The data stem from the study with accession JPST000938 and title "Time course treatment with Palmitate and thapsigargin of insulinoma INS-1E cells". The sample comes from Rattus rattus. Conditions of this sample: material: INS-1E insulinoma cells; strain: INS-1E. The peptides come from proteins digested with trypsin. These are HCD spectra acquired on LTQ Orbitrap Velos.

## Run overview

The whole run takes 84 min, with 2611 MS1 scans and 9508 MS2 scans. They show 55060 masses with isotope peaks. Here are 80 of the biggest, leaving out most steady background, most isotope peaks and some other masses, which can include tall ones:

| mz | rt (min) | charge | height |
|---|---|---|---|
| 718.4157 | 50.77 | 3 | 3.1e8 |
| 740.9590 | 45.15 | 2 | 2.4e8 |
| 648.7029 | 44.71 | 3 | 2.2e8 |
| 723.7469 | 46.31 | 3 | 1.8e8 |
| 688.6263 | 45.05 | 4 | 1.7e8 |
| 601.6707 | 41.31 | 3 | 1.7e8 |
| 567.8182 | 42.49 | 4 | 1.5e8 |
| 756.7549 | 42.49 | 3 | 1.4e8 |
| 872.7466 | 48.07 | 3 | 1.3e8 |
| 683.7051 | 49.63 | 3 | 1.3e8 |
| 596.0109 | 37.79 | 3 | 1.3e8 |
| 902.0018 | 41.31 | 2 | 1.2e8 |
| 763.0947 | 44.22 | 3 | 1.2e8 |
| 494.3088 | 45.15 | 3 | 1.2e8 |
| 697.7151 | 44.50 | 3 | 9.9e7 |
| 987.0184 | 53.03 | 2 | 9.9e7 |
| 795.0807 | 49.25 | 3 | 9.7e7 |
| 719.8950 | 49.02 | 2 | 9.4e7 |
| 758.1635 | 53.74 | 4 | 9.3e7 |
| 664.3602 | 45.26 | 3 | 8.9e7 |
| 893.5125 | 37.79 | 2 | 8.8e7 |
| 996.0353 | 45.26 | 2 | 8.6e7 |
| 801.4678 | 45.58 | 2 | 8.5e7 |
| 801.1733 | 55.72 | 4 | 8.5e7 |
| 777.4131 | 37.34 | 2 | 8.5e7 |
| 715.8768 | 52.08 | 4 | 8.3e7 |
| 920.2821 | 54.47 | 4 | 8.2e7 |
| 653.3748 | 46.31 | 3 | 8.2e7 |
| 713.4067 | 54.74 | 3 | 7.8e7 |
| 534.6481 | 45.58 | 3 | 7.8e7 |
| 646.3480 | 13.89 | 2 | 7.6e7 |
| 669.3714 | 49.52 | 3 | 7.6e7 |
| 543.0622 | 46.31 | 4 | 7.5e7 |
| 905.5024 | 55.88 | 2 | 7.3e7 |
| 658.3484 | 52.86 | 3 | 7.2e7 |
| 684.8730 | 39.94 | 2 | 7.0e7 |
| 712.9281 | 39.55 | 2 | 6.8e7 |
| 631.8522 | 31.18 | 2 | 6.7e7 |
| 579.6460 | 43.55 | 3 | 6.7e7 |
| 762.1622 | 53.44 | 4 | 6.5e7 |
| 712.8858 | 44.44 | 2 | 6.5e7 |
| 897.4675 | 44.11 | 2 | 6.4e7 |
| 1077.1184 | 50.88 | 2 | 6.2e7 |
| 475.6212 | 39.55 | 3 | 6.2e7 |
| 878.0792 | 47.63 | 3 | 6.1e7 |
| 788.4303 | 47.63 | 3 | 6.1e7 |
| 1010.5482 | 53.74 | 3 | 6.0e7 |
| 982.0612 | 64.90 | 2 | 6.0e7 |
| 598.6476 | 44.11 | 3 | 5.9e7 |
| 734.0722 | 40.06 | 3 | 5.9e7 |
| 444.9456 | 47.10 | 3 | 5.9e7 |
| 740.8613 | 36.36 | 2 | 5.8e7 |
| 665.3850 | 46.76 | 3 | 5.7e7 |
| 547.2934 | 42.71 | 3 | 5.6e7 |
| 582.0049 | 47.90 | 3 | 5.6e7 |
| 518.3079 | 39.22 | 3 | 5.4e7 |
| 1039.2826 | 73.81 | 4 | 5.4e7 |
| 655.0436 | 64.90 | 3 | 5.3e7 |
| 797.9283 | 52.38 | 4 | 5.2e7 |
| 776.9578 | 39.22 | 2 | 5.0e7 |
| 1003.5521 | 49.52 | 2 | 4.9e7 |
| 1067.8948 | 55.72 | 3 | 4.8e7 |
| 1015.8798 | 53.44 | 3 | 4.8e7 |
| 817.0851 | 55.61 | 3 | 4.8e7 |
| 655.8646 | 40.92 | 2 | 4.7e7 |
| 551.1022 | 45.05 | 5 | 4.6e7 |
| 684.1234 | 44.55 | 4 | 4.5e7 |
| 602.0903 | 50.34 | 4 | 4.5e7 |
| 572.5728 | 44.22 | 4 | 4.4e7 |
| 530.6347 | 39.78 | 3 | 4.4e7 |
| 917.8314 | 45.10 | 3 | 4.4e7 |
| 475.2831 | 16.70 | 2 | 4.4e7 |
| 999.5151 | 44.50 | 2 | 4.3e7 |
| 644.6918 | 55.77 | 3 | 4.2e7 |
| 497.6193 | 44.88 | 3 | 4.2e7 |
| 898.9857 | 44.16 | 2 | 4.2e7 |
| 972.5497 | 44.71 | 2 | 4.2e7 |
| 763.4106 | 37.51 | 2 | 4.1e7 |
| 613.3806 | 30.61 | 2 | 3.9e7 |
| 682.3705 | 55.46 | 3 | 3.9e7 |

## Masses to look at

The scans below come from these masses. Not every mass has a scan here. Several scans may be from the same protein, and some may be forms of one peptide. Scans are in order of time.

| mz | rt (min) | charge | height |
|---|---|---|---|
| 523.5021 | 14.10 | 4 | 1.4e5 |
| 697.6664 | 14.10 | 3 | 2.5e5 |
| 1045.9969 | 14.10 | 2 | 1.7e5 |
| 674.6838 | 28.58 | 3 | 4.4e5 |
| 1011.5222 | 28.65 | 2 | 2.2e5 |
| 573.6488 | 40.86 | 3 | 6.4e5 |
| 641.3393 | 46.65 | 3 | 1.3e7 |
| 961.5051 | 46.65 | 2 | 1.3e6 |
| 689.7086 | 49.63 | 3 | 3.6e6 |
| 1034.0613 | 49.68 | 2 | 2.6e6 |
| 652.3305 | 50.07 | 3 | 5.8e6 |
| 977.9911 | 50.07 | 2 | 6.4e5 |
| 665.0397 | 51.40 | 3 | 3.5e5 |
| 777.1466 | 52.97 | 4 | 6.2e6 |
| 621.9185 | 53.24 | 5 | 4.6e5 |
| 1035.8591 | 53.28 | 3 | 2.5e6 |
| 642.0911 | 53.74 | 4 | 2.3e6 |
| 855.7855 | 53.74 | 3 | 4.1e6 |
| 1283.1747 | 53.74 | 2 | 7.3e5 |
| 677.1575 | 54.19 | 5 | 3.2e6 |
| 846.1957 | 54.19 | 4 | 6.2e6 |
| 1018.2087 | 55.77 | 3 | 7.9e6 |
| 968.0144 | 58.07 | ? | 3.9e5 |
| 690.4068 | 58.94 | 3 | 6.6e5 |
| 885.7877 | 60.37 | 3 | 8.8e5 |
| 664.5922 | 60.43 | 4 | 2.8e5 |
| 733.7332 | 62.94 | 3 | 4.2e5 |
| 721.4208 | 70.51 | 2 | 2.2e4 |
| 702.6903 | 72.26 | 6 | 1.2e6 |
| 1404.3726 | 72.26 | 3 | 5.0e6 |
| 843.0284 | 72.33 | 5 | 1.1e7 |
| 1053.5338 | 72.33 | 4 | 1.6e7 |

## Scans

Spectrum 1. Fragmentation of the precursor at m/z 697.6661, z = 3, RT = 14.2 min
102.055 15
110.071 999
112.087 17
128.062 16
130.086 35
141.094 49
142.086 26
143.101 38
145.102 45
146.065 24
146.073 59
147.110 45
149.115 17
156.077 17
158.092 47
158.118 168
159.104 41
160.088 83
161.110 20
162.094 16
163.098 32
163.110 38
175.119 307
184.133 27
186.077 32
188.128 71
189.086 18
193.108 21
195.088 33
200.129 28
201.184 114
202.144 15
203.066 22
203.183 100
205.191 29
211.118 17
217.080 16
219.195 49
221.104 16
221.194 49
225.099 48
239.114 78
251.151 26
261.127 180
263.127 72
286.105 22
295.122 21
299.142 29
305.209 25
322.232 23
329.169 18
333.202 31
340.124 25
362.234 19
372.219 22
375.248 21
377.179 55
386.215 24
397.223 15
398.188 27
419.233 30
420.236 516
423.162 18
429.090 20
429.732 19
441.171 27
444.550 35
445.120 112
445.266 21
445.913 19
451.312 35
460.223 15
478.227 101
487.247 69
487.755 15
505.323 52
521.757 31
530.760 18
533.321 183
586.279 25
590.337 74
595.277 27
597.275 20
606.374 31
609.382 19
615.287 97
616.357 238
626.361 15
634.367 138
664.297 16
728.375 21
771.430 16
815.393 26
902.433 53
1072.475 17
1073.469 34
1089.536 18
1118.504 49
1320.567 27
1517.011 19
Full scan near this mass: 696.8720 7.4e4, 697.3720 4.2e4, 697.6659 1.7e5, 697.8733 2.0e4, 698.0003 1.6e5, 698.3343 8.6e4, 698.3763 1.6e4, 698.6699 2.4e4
Annotation: 110.07 -> imm H | 420.24 -> b1 | 175.12 -> y1 | 616.36 -> b3-H2O | 533.32 -> b2 | 634.37 -> b3 | 478.23 -> y4 | 615.29 -> y5 | 239.11 -> int(TH) | 487.25 -> b6^2 | 377.18 -> y3 | 902.43 -> y8 | 505.32 -> a2 | 1118.50 -> y10 | 225.10 -> int(HS) | 158.09 -> y1-NH3 | 606.37 -> a3 | 521.76 -> b7-H2O^2 | 299.14 -> y5-H2O^2 | 1320.57 -> y12 | 595.28 -> b8^2 | 441.17 -> int(THSD) | 251.15 -> int(LH) | 815.39 -> y7 | 340.12 -> int(HSD) | 305.21 -> tag ion | 586.28 -> b8-H2O^2 | 386.22 -> b4^2 | 203.07 -> int(SD) | 728.38 -> y6 | 597.28 -> y5-H2O | 429.73 -> b5^2 | 530.76 -> b7^2 | 189.09 -> y3^2 | 211.12 -> int(TH-CO) | 112.09 -> imm R-NH3 | 221.10 -> int(TH-H2O) | 217.08 -> int(SE) | 771.43 -> b4 | 460.22 -> y4-H2O | 102.06 -> imm E | 487.76 -> b6^2 13C
Peptide call: (itraq8)-DLTHSDSESSLHTSDR
Match probability: 99%
From: Stromal interaction molecule 1 (Stim1, P84903, Rattus norvegicus)

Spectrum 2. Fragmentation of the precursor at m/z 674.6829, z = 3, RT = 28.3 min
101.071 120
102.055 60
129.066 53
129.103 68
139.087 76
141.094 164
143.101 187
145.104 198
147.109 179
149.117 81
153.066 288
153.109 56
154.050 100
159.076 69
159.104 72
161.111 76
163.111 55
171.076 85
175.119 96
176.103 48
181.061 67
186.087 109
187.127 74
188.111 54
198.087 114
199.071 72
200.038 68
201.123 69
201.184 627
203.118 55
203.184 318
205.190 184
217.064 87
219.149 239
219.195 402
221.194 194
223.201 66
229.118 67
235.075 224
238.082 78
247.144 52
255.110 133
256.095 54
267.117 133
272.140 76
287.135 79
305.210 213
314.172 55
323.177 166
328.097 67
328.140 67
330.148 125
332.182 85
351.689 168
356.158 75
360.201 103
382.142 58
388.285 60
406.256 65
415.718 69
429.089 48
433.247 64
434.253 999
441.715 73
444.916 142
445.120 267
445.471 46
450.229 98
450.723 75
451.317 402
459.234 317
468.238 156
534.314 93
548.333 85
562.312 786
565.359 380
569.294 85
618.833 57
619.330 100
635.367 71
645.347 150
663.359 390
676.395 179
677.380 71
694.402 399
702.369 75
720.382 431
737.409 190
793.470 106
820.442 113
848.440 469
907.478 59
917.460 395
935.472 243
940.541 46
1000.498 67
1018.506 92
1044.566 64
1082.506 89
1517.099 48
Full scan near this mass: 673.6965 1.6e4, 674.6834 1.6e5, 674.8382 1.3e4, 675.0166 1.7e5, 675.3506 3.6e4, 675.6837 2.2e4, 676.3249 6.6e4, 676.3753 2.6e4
Annotation: 434.25 -> b1 | 562.31 -> b2 | 848.44 -> b5 | 720.38 -> b4 | 451.32 -> y1 | 694.40 -> y3 | 917.46 -> b6-H2O | 663.36 -> b3 | 565.36 -> y2 | 935.47 -> b6 | 305.21 -> tag ion | 676.40 -> y3-H2O | 645.35 -> b3-H2O | 101.07 -> imm Q | 820.44 -> a5 | 793.47 -> y4 | 534.31 -> a2 | 1018.51 -> b7-CH4SO | 1082.51 -> b7 | 548.33 -> y2-NH3 | 287.14 -> int(QTG) | 702.37 -> b4-H2O | 635.37 -> a3 | 677.38 -> y3-NH3 | 406.26 -> a1 | 102.06 -> imm E | 907.48 -> a6 | 382.14 -> int(SM(ox)F) | 940.54 -> y5
Peptide call: (itraq8)-EQTGQSM(ox)FVENK(itraq8)
Match probability: 99%
From: G-protein coupled receptor family C group 5 member C (Gprc5c, Q3KRC4, Rattus norvegicus)

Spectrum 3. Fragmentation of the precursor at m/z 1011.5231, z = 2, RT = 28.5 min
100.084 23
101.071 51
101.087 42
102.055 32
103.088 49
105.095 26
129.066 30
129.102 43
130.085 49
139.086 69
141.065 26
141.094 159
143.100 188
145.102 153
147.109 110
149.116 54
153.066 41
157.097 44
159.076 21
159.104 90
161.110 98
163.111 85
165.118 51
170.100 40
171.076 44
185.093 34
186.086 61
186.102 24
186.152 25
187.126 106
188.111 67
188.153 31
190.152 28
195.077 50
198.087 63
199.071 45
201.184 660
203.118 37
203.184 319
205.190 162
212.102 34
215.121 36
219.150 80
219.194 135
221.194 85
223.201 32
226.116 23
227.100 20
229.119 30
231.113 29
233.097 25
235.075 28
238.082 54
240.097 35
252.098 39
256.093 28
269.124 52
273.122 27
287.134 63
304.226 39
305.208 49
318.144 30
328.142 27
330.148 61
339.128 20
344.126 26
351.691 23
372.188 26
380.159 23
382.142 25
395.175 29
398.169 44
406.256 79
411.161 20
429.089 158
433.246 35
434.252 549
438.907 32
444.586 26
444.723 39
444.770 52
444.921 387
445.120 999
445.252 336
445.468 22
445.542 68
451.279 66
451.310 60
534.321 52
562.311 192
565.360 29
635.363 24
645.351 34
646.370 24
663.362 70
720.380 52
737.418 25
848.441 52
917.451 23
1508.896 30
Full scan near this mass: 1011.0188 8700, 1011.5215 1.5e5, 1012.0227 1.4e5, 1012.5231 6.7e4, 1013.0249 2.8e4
The same neutral mass as scan 2, in a different charge state and at about the same time. The peaks in common include that scan's b1, b2, b3, b4, b5, y1 and y2.
Annotation: 434.25 -> b1 | 562.31 -> b2 | 406.26 -> a1 | 663.36 -> b3 | 451.31 -> y1 | 848.44 -> b5 | 534.32 -> a2 | 720.38 -> b4 | 101.07 -> imm Q | 305.21 -> tag ion | 645.35 -> b3-H2O | 102.06 -> imm E | 565.36 -> y2 | 635.36 -> a3 | 917.45 -> b6-H2O
Peptide call: (itraq8)-EQTGQSM(ox)FVENK(itraq8)
Match probability: 90%
From: G-protein coupled receptor family C group 5 member C (Gprc5c, Q3KRC4, Rattus norvegicus)

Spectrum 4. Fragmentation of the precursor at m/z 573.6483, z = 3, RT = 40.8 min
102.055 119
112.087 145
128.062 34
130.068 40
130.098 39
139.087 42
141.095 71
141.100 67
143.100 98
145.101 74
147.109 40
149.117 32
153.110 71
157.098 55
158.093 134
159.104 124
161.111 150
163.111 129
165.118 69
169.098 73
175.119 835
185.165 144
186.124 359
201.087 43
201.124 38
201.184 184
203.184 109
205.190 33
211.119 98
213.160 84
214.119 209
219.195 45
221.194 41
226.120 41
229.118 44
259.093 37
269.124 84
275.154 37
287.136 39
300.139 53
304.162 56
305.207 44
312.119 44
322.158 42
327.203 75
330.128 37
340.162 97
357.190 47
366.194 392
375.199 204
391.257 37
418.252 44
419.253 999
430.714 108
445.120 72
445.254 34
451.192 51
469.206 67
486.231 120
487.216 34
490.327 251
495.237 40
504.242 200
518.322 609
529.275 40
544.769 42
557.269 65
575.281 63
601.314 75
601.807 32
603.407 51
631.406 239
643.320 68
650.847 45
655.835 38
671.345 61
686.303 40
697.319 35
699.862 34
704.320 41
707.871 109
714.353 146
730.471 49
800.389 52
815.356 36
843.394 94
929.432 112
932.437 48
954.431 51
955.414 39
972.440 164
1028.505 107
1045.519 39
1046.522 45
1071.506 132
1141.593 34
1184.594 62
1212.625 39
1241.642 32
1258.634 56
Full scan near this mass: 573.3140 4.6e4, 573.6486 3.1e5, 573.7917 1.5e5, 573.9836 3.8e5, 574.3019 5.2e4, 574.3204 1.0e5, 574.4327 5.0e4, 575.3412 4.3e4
Annotation: 419.25 -> b1 | 175.12 -> y1 | 518.32 -> b2 | 366.19 -> y6^2 | 490.33 -> a2 | 631.41 -> b3 | 375.20 -> y3 | 504.24 -> y4 | 972.44 -> y8-NH3 | 714.35 -> y6-NH3 | 112.09 -> imm R-NH3 | 185.17 -> int(VL-CO) | 158.09 -> y1-NH3 | 1071.51 -> y9-NH3 | 486.23 -> y4-H2O | 102.06 -> imm E | 430.71 -> y7^2 | 843.39 -> y7-NH3 | 213.16 -> int(VL) | 601.31 -> y10^2 | 643.32 -> y5-NH3 | 1184.59 -> y10-NH3 | 304.16 -> y2 | 603.41 -> a3 | 730.47 -> b4 | 357.19 -> y3-H2O | 650.85 -> y11^2 | 229.12 -> int(VE) | 312.12 -> int(EEA-H2O) | 305.21 -> tag ion | 201.09 -> int(EA) | 322.16 -> y5-NH3^2 | 544.77 -> y9^2 | 495.24 -> y8^2 | 287.14 -> y2-NH3 | 201.12 -> int(VE-CO) | 391.26 -> a1 | 259.09 -> int(EE) | 330.13 -> int(EEA) | 487.22 -> y4-NH3 | 601.81 -> y10^2 13C
Peptide call: (itraq8)-NVLVEEAREAER
Match probability: 99%
From: Uveal autoantigen with coiled-coil domains and ankyrin repeats (Uaca, A6J551, Rattus norvegicus)

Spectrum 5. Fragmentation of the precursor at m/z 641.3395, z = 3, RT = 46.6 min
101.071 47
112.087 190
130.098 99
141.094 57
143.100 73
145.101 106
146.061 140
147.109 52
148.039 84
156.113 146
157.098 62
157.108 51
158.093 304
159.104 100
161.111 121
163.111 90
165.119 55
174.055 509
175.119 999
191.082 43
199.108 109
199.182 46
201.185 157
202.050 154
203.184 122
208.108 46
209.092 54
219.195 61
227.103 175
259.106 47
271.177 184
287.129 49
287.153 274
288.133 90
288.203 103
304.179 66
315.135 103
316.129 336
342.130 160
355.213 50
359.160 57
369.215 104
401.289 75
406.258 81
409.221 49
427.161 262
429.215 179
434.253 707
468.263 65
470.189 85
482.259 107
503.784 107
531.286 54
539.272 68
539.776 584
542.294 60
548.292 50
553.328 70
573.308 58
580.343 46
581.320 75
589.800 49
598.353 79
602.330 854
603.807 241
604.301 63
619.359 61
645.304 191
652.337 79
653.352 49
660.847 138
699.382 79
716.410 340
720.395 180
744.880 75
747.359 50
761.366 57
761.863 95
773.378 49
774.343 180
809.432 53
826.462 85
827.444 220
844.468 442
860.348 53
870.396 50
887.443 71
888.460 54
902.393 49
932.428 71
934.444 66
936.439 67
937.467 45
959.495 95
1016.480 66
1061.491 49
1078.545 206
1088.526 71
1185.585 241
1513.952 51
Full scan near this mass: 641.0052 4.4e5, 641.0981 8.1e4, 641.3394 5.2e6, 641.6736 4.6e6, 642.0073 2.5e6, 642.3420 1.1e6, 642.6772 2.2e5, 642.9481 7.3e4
Annotation: 175.12 -> y1 | 602.33 -> y4-NH3 | 434.25 -> b1 | 539.78 -> b6^2 | 844.47 -> y6 | 716.41 -> y5 | 316.13 -> int(PW(diox)) | 158.09 -> y1-NH3 | 1185.59 -> y9 | 603.81 -> b7^2 | 827.44 -> y6-NH3 | 1078.55 -> b6 | 112.09 -> imm R-NH3 | 271.18 -> y2-NH3 | 720.40 -> b3-NH3 | 429.22 -> int(PW(diox)L) | 227.10 -> int(PE) | 342.13 -> int(PED) | 199.11 -> int(PE-CO) | 482.26 -> b5^2 | 369.22 -> b3^2 | 288.20 -> y2 | 959.50 -> y7 | 761.86 -> b9^2 13C | 288.13 -> int(PW(diox)-CO) | 470.19 -> int(PEDQ) | 406.26 -> a1 | 699.38 -> y5-NH3 | 652.34 -> b8^2 | 581.32 -> b2 | 401.29 -> y3 | 744.88 -> y11^2 | 1088.53 -> y8 | 553.33 -> a2 | 304.18 -> int(FR) | 604.30 -> b7^2 13C | 619.36 -> y4 | 542.29 -> int(PW(diox)LL) | 761.37 -> b9^2 | 209.09 -> int(PE-H2O) | 157.11 -> y1-H2O | 409.22 -> b4-NH3^2 | 101.07 -> imm Q
Peptide call: (itraq8)-EFRPEDQPW(diox)LLR
Match probability: 90%
From: General transcription factor IIF subunit 1 (Gtf2f1, Q6AY96, Rattus norvegicus)

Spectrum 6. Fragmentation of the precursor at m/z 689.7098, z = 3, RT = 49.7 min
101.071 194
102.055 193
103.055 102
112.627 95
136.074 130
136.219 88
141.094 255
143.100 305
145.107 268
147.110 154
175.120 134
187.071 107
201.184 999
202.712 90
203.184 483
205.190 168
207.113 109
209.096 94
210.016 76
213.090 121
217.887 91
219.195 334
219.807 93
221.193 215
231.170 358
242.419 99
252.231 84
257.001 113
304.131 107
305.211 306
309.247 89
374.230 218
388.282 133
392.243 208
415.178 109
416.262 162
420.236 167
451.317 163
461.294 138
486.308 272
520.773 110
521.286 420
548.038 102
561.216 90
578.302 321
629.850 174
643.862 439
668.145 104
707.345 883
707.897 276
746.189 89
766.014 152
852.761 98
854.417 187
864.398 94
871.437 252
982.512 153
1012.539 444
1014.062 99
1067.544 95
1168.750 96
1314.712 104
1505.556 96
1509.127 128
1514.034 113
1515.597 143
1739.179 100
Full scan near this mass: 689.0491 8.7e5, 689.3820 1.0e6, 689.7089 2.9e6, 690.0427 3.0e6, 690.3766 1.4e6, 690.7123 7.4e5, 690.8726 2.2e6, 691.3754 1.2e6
Annotation: 707.35 -> b4 | 643.86 -> b6^2 | 521.29 -> b2 | 231.17 -> y2 | 578.30 -> b3 | 305.21 -> tag ion | 707.90 -> b7^2 | 392.24 -> b1 | 101.07 -> imm Q | 102.06 -> imm E | 854.42 -> b5
Peptide call: (itraq8)-SEGEFK(itraq8)QTSSFLV
Match probability: 95%
From: Junctional adhesion molecule A (F11r, Q9JHY1, Rattus norvegicus)

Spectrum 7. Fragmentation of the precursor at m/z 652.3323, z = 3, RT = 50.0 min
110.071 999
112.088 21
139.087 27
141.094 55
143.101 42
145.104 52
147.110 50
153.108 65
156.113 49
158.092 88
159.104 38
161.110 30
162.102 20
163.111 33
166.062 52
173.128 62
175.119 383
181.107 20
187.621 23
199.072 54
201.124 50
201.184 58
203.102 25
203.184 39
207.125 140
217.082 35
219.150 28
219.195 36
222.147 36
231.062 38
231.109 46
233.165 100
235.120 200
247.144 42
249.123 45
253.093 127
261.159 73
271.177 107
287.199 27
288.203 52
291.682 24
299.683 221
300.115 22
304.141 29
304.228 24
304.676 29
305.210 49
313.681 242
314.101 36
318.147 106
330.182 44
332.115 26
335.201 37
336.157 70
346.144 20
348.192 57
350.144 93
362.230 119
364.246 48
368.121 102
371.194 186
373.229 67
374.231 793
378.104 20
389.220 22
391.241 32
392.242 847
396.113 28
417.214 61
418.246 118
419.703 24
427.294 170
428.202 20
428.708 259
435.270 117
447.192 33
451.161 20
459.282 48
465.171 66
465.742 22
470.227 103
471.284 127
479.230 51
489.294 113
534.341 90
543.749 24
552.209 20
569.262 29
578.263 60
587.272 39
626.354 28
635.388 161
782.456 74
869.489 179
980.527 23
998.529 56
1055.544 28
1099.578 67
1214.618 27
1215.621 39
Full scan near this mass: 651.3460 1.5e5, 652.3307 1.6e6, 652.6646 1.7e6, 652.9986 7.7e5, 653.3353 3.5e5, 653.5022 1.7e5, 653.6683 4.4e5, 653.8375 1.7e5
Annotation: 110.07 -> imm H | 392.24 -> b1 | 175.12 -> y1 | 428.71 -> b5^2 | 313.68 -> b3^2 | 235.12 -> int(PH) | 371.19 -> b4^2 | 869.49 -> y7 | 635.39 -> y5 | 207.13 -> int(PH-CO) | 253.09 -> int(HD) | 471.28 -> b2-H2O | 418.25 -> y3-NH3 | 435.27 -> y3 | 489.29 -> b2 | 271.18 -> y2-NH3 | 318.15 -> int(SFT-H2O) | 470.23 -> b6-H2O^2 | 368.12 -> int(HDD) | 233.17 -> int(FL-CO) | 350.14 -> int(PHD) | 534.34 -> y4 | 158.09 -> y1-NH3 | 782.46 -> y6 | 261.16 -> int(FL) | 336.16 -> int(SFT) | 1099.58 -> y9 | 465.17 -> int(PHDD) | 173.13 -> int(TV-CO) | 578.26 -> b8-H2O^2 | 348.19 -> int(FTV) | 998.53 -> y8 | 199.07 -> int(DT-H2O) | 288.20 -> y2 | 479.23 -> b6^2 | 201.12 -> int(TV) | 305.21 -> tag ion | 364.25 -> a1 | 231.11 -> int(FT-H2O) | 249.12 -> int(FT) | 330.18 -> int(FTV-H2O) | 247.14 -> int(VF) | 587.27 -> b8^2 | 1215.62 -> y10 13C | 231.06 -> int(DD) | 217.08 -> int(DT) | 304.68 -> b3-H2O^2 | 626.35 -> b3 | 219.15 -> int(VF-CO) | 1214.62 -> y10 | 419.70 -> b5-H2O^2 | 543.75 -> b7^2 | 980.53 -> y8-H2O | 112.09 -> imm R-NH3
Peptide call: (itraq8)-SPHDDTESFTVFLR
Match probability: 99%
From: Proton-coupled zinc antiporter SLC30A9, mitochondrial (Slc30a9, A0A8I5ZUD8, Rattus norvegicus)

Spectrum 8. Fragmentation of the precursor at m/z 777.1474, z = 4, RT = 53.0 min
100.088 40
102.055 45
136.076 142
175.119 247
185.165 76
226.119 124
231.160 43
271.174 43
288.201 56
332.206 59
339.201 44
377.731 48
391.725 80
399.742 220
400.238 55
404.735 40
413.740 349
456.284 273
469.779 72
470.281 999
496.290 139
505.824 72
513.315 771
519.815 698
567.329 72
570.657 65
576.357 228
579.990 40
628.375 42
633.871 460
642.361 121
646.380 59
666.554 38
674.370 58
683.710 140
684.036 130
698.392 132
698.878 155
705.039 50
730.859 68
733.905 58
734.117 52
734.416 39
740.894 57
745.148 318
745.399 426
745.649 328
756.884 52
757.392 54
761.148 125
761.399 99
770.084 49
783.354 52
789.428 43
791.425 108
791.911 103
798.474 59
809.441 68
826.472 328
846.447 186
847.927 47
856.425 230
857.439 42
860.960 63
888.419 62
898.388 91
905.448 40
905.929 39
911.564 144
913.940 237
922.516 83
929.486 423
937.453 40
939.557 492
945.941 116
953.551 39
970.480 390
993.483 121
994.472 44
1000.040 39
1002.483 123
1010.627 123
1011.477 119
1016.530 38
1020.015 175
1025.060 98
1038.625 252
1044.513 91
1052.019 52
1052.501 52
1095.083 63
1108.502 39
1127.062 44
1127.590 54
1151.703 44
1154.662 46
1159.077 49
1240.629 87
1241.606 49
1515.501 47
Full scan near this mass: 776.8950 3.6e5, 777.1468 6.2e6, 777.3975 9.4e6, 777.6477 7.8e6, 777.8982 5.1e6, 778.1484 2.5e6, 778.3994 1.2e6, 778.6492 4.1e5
Annotation: 470.28 -> b5^2 | 513.32 -> y4 | 519.82 -> b6^2 | 939.56 -> b5 | 633.87 -> b8^2 | 929.49 -> y8-CH4SO | 413.74 -> b4^2 | 826.47 -> b4 | 1038.63 -> b6 | 175.12 -> y1 | 576.36 -> b7^2 | 846.45 -> y7 | 911.56 -> a5 | 136.08 -> imm Y | 496.29 -> y4-NH3 | 698.39 -> b9^2 | 761.15 -> parent-CH4SO^4 | 226.12 -> int(PQ) | 1010.63 -> a6 | 642.36 -> y5 | 993.48 -> y8 | 791.43 -> b11^2 | 761.40 -> parent-CH4SO^4 13C | 1044.51 -> y9-CH4SO | 809.44 -> b4-NH3 | 860.96 -> b12-NH3^2 | 798.47 -> a4 | 646.38 -> b3-NH3 | 332.21 -> b3^2 | 733.91 -> b10^2 | 288.20 -> y2 | 705.04 -> b15^3 | 1159.08 -> b17^2 | 102.06 -> imm E | 1151.70 -> b7 | 339.20 -> int(PQI) | 994.47 -> y8 13C | 231.16 -> b1^2 | 789.43 -> y6 | 271.17 -> y2-NH3 | 404.74 -> b4-H2O^2 | 579.99 -> b12^3 | 1108.50 -> y9 | 734.42 -> b10^2 13C
Peptide call: (itraq8)-RTTYLVLDEADRM(ox)LDM(ox)GFEPQIR
Match probability: 99%
From: Probable ATP-dependent RNA helicase DDX5 (Ddx5, A0A8I6G4Y3, Rattus norvegicus)

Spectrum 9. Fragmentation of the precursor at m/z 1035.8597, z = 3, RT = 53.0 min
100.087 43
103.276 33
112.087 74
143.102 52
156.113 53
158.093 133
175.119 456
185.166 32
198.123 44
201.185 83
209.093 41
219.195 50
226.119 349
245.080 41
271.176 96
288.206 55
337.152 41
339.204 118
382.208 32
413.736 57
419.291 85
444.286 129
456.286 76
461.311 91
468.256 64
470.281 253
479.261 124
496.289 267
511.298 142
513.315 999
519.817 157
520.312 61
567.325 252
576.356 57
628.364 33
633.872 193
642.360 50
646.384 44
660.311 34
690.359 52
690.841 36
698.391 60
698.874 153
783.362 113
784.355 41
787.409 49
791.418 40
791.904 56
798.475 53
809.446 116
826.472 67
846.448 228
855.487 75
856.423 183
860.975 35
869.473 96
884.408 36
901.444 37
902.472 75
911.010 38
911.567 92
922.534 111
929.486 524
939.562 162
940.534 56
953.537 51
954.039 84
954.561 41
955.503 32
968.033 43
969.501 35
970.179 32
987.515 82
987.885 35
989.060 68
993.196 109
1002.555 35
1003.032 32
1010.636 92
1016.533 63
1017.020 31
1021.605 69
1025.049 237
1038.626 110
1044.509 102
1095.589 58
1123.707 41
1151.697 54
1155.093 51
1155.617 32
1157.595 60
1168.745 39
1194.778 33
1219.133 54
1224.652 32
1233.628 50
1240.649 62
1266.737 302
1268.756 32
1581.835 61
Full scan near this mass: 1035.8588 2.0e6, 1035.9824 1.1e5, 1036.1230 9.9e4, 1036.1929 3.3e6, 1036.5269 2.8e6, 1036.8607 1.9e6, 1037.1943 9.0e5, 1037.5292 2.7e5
The same neutral mass as scan 8, in a different charge state and at about the same time. Recurring here: scan 8's b8^2, b9^2, b11^2, y1, y2, y4, y5 and y7.
Annotation: 513.32 -> y4 | 929.49 -> y8-CH4SO | 175.12 -> y1 | 226.12 -> int(PQ) | 1266.74 -> b8 | 496.29 -> y4-NH3 | 470.28 -> b5^2 | 846.45 -> y7 | 633.87 -> b8^2 | 939.56 -> b5 | 519.82 -> b6^2 | 511.30 -> b6-NH3^2 | 158.09 -> y1-NH3 | 339.20 -> int(PQI) | 809.45 -> b4-NH3 | 922.53 -> b5-NH3 | 1038.63 -> b6 | 1044.51 -> y9-CH4SO | 869.47 -> b12^2 | 271.18 -> y2-NH3 | 1010.64 -> a6 | 911.57 -> a5 | 461.31 -> b1 | 112.09 -> imm R-NH3 | 1021.61 -> b6-NH3 | 826.47 -> b4 | 520.31 -> b6^2 13C | 1581.84 -> b11 | 698.39 -> b9^2 | 1157.60 -> y10-CH4SO | 576.36 -> b7^2 | 413.74 -> b4^2 | 288.21 -> y2 | 1151.70 -> b7 | 798.48 -> a4 | 642.36 -> y5 | 198.12 -> int(PQ-CO) | 646.38 -> b3-NH3 | 245.08 -> int(DE) | 1123.71 -> a7 | 791.42 -> b11^2 | 860.98 -> b12-NH3^2
Peptide call: (itraq8)-RTTYLVLDEADRM(ox)LDM(ox)GFEPQIR
Match probability: 99%
From: Probable ATP-dependent RNA helicase DDX5 (Ddx5, A0A8I6G4Y3, Rattus norvegicus)

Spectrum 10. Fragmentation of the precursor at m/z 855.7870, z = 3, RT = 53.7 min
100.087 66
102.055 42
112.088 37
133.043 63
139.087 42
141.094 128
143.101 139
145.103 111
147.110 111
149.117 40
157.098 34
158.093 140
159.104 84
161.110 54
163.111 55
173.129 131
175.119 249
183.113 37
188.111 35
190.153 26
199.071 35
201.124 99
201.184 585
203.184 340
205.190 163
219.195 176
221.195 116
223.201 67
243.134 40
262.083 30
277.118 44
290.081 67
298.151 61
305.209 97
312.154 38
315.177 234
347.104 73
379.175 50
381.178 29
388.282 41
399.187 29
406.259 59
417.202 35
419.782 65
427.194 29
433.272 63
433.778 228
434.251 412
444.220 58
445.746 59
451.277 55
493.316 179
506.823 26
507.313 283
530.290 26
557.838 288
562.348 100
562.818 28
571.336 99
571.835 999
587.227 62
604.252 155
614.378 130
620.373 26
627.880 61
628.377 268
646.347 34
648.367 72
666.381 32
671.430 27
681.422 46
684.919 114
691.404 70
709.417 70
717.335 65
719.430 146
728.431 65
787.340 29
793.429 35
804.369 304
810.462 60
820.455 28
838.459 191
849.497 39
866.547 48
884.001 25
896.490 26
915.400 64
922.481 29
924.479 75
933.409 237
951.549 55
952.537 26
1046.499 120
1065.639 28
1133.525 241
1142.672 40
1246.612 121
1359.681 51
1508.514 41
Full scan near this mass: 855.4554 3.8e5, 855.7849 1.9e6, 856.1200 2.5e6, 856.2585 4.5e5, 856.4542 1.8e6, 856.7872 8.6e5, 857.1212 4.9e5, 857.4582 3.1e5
Annotation: 571.84 -> b4^2 | 434.25 -> b1 | 804.37 -> y7-CH4SO | 507.31 -> b3^2 | 628.38 -> b5^2 | 175.12 -> y1 | 1133.53 -> y10-CH4SO | 933.41 -> y8-CH4SO | 315.18 -> y3-CH4SO | 433.78 -> b2^2 | 604.25 -> y5-CH4SO | 719.43 -> b7-H2O^2 | 158.09 -> y1-NH3 | 1246.61 -> y11-CH4SO | 1046.50 -> y9-CH4SO | 684.92 -> b6^2 | 305.21 -> tag ion | 347.10 -> int(C(cam)EG) | 709.42 -> int(K(itraq8)FE) | 691.40 -> int(K(itraq8)FE-H2O) | 717.34 -> y6-CH4SO | 728.43 -> b7^2 | 133.04 -> imm C(cam) | 406.26 -> a1 | 444.22 -> y4-CH4SO | 1359.68 -> y12-CH4SO | 379.18 -> y3 | 866.55 -> b2 | 102.06 -> imm E | 1142.67 -> b4 | 849.50 -> b9^2 | 112.09 -> imm R-NH3 | 417.20 -> int(SLES) | 562.82 -> b4-H2O^2 | 884.00 -> b10-H2O^2
Peptide call: (itraq8)-EK(itraq8)FEILSLESLC(cam)EGM(ox)R
Match probability: 99%
From: Protein RRP5 homolog (Pdcd11, D3ZNI3, Rattus norvegicus)

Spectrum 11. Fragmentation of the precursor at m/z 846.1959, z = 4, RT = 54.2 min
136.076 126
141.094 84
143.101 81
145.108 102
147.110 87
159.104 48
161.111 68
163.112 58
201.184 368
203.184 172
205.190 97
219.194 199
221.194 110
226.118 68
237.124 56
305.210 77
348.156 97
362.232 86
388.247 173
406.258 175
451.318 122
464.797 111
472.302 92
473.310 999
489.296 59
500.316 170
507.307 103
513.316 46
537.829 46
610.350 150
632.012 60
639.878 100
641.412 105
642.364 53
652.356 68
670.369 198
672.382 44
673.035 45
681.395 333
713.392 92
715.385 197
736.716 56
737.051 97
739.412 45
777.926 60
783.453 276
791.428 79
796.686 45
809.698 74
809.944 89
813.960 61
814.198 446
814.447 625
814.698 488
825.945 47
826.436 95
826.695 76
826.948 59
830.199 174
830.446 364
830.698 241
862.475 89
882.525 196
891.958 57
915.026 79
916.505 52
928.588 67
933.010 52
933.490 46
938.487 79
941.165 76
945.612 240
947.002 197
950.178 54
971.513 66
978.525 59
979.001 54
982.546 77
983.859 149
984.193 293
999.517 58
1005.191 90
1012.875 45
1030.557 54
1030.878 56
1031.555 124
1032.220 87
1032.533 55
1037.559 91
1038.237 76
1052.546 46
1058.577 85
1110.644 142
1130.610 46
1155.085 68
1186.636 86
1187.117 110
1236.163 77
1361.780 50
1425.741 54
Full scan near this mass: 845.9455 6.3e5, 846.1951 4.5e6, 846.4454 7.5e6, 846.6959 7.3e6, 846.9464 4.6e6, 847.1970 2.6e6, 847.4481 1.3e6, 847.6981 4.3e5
Annotation: 473.31 -> y5^2 | 830.45 -> parent-CH4SO^4 13C | 681.40 -> y9-CH4SO^2 | 783.45 -> b4 | 830.70 -> parent-CH4SO^4 13C2 | 945.61 -> y5 | 670.37 -> b3 | 882.53 -> b5 | 406.26 -> b1 | 830.20 -> parent-CH4SO^4 | 1110.64 -> b7 | 136.08 -> imm Y | 451.32 -> y1 | 464.80 -> y5-NH3^2 | 507.31 -> b2 | 639.88 -> y8^2 | 713.39 -> y9^2 | 791.43 -> b11^2 | 305.21 -> tag ion | 652.36 -> b3-H2O | 928.59 -> y5-NH3 | 489.30 -> b2-H2O | 891.96 -> y12-H2O^2 | 1425.74 -> b10 | 979.00 -> b14^2 | 1361.78 -> y9-CH4SO | 537.83 -> y6^2
Peptide call: (itraq8)-TTYLVLDEADRM(ox)LDM(ox)GFEPQIRK(itraq8)
Match probability: 99%
From: Probable ATP-dependent RNA helicase DDX5 (Ddx5, A0A8I6G4Y3, Rattus norvegicus)

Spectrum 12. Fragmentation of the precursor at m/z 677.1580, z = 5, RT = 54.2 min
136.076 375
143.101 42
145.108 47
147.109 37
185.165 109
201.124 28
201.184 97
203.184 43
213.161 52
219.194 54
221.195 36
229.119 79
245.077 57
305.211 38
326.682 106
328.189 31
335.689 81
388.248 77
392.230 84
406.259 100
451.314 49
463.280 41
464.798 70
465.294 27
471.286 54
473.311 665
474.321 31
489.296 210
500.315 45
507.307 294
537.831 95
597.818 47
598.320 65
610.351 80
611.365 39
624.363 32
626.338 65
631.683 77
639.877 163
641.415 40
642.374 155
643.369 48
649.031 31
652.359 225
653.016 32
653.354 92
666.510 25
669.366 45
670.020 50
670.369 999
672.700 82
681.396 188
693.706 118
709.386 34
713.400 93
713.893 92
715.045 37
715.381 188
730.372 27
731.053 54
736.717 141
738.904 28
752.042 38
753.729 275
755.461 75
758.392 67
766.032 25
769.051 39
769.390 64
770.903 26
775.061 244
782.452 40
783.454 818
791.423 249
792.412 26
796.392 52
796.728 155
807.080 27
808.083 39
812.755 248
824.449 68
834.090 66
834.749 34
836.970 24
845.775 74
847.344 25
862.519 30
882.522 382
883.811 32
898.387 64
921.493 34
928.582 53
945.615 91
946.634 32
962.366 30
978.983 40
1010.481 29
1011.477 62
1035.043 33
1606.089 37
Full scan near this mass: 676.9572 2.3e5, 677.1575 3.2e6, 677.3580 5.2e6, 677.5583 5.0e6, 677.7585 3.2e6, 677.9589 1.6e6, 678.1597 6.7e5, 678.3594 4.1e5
The same neutral mass as scan 11, at another charge and at about the same time. The peaks in common include scan 11's b5, b11^2, y1, y5, y5^2, y6^2, y8^2 and y9^2.
Annotation: 670.37 -> b3 | 783.45 -> b4 | 473.31 -> y5^2 | 882.52 -> b5 | 136.08 -> imm Y | 507.31 -> b2 | 791.42 -> b11^2 | 652.36 -> b3-H2O | 489.30 -> b2-H2O | 681.40 -> y9-CH4SO^2 | 639.88 -> y8^2 | 642.37 -> a3 | 185.17 -> int(LV-CO) | 406.26 -> b1 | 537.83 -> y6^2 | 713.40 -> y9^2 | 653.35 -> b3-H2O 13C | 713.89 -> y9^2 13C | 945.62 -> y5 | 229.12 -> int(LD) | 755.46 -> a4 | 464.80 -> y5-NH3^2 | 834.09 -> y18^3 | 245.08 -> int(DE) | 928.58 -> y5-NH3 | 796.39 -> y17^3 | 213.16 -> int(LV) | 451.31 -> y1 | 643.37 -> a3 13C | 611.37 -> y7^2 | 305.21 -> tag ion | 715.05 -> y15^3 | 921.49 -> b13^2 | 946.63 -> y5 13C | 653.02 -> y13^3 | 328.19 -> int(VLD) | 738.90 -> y10-CH4SO^2 | 201.12 -> int(LD-CO) | 465.29 -> y5-NH3^2 13C | 770.90 -> y10^2
Peptide call: (itraq8)-TTYLVLDEADRM(ox)LDM(ox)GFEPQIRK(itraq8)
Match probability: 99%
From: Probable ATP-dependent RNA helicase DDX5 (Ddx5, A0A8I6G4Y3, Rattus norvegicus)

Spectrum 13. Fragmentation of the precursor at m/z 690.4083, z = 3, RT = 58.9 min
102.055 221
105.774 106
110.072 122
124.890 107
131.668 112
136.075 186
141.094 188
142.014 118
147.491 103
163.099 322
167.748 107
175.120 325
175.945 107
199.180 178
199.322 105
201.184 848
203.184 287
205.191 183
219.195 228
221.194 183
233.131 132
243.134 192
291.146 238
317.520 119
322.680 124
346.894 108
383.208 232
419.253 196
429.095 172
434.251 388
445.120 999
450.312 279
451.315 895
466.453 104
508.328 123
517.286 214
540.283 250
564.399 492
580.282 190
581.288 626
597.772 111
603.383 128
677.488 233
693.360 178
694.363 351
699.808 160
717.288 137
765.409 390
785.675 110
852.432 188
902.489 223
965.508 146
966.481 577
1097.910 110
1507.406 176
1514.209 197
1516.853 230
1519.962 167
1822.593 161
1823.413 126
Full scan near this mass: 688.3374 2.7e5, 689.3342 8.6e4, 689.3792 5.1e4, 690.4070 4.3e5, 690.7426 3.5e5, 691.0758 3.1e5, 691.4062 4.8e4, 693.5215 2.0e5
Annotation: 451.32 -> y1 | 581.29 -> b2 | 966.48 -> b6 | 564.40 -> y2 | 765.41 -> b4 | 434.25 -> b1 | 677.49 -> y3 | 902.49 -> b6-CH4SO | 102.06 -> imm E | 517.29 -> b2-CH4SO | 852.43 -> b5
Peptide call: (itraq8)-EM(ox)IASNIEAIIIK(itraq8)
Match probability: 99%
From: Diphthine--ammonia ligase (Dph6, Q5M9F5, Rattus norvegicus)

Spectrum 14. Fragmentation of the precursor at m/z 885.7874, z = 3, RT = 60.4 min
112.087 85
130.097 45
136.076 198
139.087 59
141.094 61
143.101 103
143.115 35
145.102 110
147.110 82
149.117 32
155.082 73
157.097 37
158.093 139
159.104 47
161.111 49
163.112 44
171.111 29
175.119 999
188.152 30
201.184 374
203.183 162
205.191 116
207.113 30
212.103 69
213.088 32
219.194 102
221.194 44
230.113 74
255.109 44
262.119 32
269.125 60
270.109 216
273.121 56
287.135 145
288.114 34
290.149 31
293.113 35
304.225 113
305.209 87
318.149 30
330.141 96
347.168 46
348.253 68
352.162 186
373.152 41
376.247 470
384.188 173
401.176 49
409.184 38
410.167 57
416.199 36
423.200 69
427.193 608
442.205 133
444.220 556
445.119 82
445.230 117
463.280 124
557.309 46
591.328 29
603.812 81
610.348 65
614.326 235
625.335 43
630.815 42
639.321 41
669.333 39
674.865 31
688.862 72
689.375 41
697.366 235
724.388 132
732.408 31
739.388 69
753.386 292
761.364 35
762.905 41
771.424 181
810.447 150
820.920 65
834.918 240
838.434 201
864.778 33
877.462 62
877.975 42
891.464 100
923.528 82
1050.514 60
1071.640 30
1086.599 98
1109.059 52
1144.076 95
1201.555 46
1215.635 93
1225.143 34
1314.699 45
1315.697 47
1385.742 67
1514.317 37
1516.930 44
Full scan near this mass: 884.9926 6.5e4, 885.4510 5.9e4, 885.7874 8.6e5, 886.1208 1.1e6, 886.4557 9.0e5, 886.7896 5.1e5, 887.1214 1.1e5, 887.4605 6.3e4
Annotation: 175.12 -> y1 | 427.19 -> y4-NH3 | 444.22 -> y4 | 376.25 -> b1 | 753.39 -> b11^2 | 834.92 -> b12^2 | 697.37 -> y7-CH4SO | 614.33 -> y6 | 270.11 -> int(PGD) | 838.43 -> b5 | 136.08 -> imm Y | 810.45 -> a5 | 158.09 -> y1-NH3 | 724.39 -> b4 | 463.28 -> b2 | 445.23 -> y4 13C | 891.46 -> b13^2 | 1086.60 -> y10-CH4SO | 330.14 -> y3-NH3 | 1215.64 -> y11-CH4SO | 305.21 -> tag ion | 112.09 -> imm R-NH3 | 923.53 -> y9-CH4SO | 603.81 -> b8^2 | 155.08 -> int(PG) | 688.86 -> b10^2 | 212.10 -> int(NP) | 348.25 -> a1 | 1385.74 -> y13-CH4SO | 610.35 -> b3 | 1050.51 -> b7 | 273.12 -> y2-NH3 | 1315.70 -> y12-CH4SO 13C | 347.17 -> y3 | 557.31 -> y5 | 1314.70 -> y12-CH4SO | 630.82 -> b9-NH3^2 | 639.32 -> b9^2 | 689.38 -> b10^2 13C | 143.12 -> int(AV-CO) | 293.11 -> int(EY) | 761.36 -> y7 | 213.09 -> int(PD) | 262.12 -> int(FN) | 290.15 -> y2 | 318.15 -> int(LM(ox)G) | 171.11 -> int(AV)
Peptide call: (itraq8)-ASFNNPDRAVEYLLM(ox)GIPGDR
Match probability: 99%
From: UV excision repair protein RAD23 homolog B (Rad23b, Q4KMA2, Rattus norvegicus)

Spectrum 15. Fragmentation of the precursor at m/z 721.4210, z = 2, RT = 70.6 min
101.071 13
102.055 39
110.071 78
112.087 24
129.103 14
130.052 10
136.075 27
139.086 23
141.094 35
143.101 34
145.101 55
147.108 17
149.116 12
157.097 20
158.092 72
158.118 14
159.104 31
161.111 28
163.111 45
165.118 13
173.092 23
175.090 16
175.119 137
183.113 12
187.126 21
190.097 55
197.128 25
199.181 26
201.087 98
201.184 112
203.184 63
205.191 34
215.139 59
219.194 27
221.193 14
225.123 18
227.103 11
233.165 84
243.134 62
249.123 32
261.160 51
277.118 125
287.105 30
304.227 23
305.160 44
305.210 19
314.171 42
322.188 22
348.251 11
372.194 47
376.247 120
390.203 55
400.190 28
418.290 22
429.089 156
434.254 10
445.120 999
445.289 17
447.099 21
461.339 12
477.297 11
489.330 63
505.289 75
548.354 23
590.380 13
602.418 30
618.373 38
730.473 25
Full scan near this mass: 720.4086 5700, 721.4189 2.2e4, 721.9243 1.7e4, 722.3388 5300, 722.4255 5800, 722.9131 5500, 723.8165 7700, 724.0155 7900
Annotation: 175.12 -> y1 | 376.25 -> b1 | 505.29 -> b2 | 158.09 -> y1-NH3 | 305.16 -> y2-NH3 | 102.06 -> imm E | 618.37 -> b3 | 112.09 -> imm R-NH3 | 548.35 -> y4 | 322.19 -> y2 | 305.21 -> tag ion | 590.38 -> a3 | 348.25 -> a1 | 477.30 -> a2
Peptide call: (itraq8)-AELFELLFR
Match probability: 50%
Could also be: (itraq8)-AEIFEIIFR (confidence 50%)
I/L variants: identical fragment masses.
From: Exportin-6 (Xpo6, A6I931, Rattus norvegicus)

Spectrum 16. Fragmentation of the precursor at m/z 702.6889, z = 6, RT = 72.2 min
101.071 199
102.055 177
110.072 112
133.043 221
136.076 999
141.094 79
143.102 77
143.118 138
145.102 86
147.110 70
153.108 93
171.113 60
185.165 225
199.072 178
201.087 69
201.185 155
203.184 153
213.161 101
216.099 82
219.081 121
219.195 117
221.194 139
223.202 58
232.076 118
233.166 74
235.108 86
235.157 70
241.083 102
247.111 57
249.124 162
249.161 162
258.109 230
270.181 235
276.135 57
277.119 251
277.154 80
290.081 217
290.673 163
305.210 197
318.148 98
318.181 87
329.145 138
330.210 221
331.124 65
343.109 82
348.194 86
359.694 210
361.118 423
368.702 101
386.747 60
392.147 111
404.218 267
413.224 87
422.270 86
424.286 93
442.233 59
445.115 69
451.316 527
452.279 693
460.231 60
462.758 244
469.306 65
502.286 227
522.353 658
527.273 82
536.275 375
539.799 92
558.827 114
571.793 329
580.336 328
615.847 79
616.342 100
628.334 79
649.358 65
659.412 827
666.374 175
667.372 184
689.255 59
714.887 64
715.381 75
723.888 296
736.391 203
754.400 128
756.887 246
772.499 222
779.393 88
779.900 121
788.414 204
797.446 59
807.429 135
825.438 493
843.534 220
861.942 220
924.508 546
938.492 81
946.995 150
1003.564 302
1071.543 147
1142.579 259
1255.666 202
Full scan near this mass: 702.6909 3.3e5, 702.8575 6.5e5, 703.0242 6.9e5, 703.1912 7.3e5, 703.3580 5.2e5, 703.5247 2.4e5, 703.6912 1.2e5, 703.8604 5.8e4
Annotation: 136.08 -> imm Y | 659.41 -> y3 | 452.28 -> b1 | 522.35 -> y2 | 924.51 -> b6 | 451.32 -> y1 | 825.44 -> b5 | 361.12 -> int(EAC(cam)) | 580.34 -> b2 | 1003.56 -> y6 | 723.89 -> y10^2 | 1142.58 -> b8 | 277.12 -> int(FE) | 270.18 -> int(LVG) | 258.11 -> int(QE) | 502.29 -> y6^2 | 185.17 -> int(LV-CO) | 772.50 -> y4 | 330.21 -> y3^2 | 133.04 -> imm C(cam) | 843.53 -> y5 | 861.94 -> y12^2 | 290.08 -> int(C(cam)E) | 788.41 -> y11^2 | 736.39 -> b4-H2O | 1255.67 -> b9 | 101.07 -> imm Q | 305.21 -> tag ion | 667.37 -> b3 | 102.06 -> imm E | 666.37 -> y9^2 | 249.12 -> int(FE-CO) | 249.16 -> int(YL-CO) | 947.00 -> y14^2 | 1071.54 -> b7 | 329.15 -> int(QEA) | 143.12 -> int(AV-CO) | 807.43 -> b5-H2O | 754.40 -> b4 | 219.08 -> int(M(ox)A) | 779.90 -> y11-NH3^2 | 232.08 -> int(AC(cam)) | 558.83 -> y7^2 | 110.07 -> imm H | 392.15 -> int(FED) | 213.16 -> int(LV) | 616.34 -> y8^2 13C | 318.15 -> int(AVM(ox)) | 424.29 -> a1 | 779.39 -> y11-H2O^2 | 318.18 -> int(GLF) | 235.11 -> int(AY) | 348.19 -> int(AYL) | 422.27 -> y5^2 | 216.10 -> int(QS) | 343.11 -> int(EAC(cam)-H2O) | 277.15 -> int(YL) | 615.85 -> y8^2 | 715.38 -> y10-NH3^2 | 201.09 -> int(EA) | 331.12 -> int(DTN) | 649.36 -> b3-H2O | 714.89 -> y10-H2O^2 | 171.11 -> int(AV) | 386.75 -> y4^2 | 442.23 -> int(ALQE) | 797.45 -> a5 | 247.11 -> int(VM(ox))
Peptide call: (itraq8)-FQSSAVM(ox)ALQEAC(cam)EAYLVGLFEDTNLC(cam)AIHAK(itraq8)
Match probability: 99%
From: Histone H3.1 (Q6LED0, Rattus norvegicus)

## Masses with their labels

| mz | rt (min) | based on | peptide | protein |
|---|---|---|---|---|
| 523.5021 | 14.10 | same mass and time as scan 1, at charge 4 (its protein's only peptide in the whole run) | (itraq8)-DLTHSDSESSLHTSDR | Stim1 (rests on one peptide) |
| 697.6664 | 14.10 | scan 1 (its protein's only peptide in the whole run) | (itraq8)-DLTHSDSESSLHTSDR | Stim1 (rests on one peptide) |
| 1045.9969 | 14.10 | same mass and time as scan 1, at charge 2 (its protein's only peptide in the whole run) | (itraq8)-DLTHSDSESSLHTSDR | Stim1 (rests on one peptide) |
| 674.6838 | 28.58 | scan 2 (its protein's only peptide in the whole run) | (itraq8)-EQTGQSM(ox)FVENK(itraq8) | Gprc5c (rests on one peptide) |
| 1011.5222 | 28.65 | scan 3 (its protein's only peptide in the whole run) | (itraq8)-EQTGQSM(ox)FVENK(itraq8) | Gprc5c (rests on one peptide) |
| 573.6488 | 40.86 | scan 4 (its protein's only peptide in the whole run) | (itraq8)-NVLVEEAREAER | Uaca (rests on one peptide) |
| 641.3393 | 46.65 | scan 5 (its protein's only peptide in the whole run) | (itraq8)-EFRPEDQPW(diox)LLR | Gtf2f1 (rests on one peptide) |
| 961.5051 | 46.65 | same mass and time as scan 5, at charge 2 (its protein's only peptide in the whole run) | (itraq8)-EFRPEDQPW(diox)LLR | Gtf2f1 (rests on one peptide) |
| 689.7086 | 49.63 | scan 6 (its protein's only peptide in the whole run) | (itraq8)-SEGEFK(itraq8)QTSSFLV | F11r (rests on one peptide) |
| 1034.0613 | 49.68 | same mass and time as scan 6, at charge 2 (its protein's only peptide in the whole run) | (itraq8)-SEGEFK(itraq8)QTSSFLV | F11r (rests on one peptide) |
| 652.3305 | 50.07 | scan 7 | (itraq8)-SPHDDTESFTVFLR | Slc30a9 |
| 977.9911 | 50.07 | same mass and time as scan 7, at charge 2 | (itraq8)-SPHDDTESFTVFLR | Slc30a9 |
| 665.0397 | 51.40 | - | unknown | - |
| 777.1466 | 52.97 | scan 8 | (itraq8)-RTTYLVLDEADRM(ox)LDM(ox)GFEPQIR | Ddx5 |
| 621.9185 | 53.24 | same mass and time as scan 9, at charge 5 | (itraq8)-RTTYLVLDEADRM(ox)LDM(ox)GFEPQIR | Ddx5 |
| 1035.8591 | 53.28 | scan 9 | (itraq8)-RTTYLVLDEADRM(ox)LDM(ox)GFEPQIR | Ddx5 |
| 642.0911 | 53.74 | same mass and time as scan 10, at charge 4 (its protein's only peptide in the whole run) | (itraq8)-EK(itraq8)FEILSLESLC(cam)EGM(ox)R | Pdcd11 (rests on one peptide) |
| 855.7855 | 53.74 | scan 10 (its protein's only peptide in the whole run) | (itraq8)-EK(itraq8)FEILSLESLC(cam)EGM(ox)R | Pdcd11 (rests on one peptide) |
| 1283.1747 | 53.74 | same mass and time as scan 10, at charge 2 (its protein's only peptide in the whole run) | (itraq8)-EK(itraq8)FEILSLESLC(cam)EGM(ox)R | Pdcd11 (rests on one peptide) |
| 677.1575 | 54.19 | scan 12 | (itraq8)-TTYLVLDEADRM(ox)LDM(ox)GFEPQIRK(itraq8) | Ddx5 |
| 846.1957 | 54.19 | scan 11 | (itraq8)-TTYLVLDEADRM(ox)LDM(ox)GFEPQIRK(itraq8) | Ddx5 |
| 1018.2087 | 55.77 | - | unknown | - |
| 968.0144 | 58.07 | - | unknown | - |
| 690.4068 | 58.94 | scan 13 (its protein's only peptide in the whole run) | (itraq8)-EM(ox)IASNIEAIIIK(itraq8) | Dph6 (rests on one peptide) |
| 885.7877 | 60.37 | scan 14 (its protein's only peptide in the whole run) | (itraq8)-ASFNNPDRAVEYLLM(ox)GIPGDR | Rad23b (rests on one peptide) |
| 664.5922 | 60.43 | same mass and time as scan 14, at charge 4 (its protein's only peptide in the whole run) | (itraq8)-ASFNNPDRAVEYLLM(ox)GIPGDR | Rad23b (rests on one peptide) |
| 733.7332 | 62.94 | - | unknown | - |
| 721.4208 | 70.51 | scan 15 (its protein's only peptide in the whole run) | (itraq8)-AELFELLFR (I or L uncertain) | Xpo6 (rests on one peptide) |
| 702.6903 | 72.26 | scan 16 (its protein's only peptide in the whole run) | (itraq8)-FQSSAVM(ox)ALQEAC(cam)EAYLVGLFEDTNLC(cam)AIHAK(itraq8) | Histone H3.1 (Q6LED0) (rests on one peptide) |
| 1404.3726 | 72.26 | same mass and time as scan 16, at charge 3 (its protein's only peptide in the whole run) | (itraq8)-FQSSAVM(ox)ALQEAC(cam)EAYLVGLFEDTNLC(cam)AIHAK(itraq8) | Histone H3.1 (Q6LED0) (rests on one peptide) |
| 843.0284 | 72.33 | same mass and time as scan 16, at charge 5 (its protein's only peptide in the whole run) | (itraq8)-FQSSAVM(ox)ALQEAC(cam)EAYLVGLFEDTNLC(cam)AIHAK(itraq8) | Histone H3.1 (Q6LED0) (rests on one peptide) |
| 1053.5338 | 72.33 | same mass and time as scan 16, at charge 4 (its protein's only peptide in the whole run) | (itraq8)-FQSSAVM(ox)ALQEAC(cam)EAYLVGLFEDTNLC(cam)AIHAK(itraq8) | Histone H3.1 (Q6LED0) (rests on one peptide) |

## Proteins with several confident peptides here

- Scans 8, 9, 11 and 12: 2 peptides of Probable ATP-dependent RNA helicase DDX5 (Ddx5, A0A8I6G4Y3, Rattus norvegicus). These scans cover residues 243-266 of its 617 residues.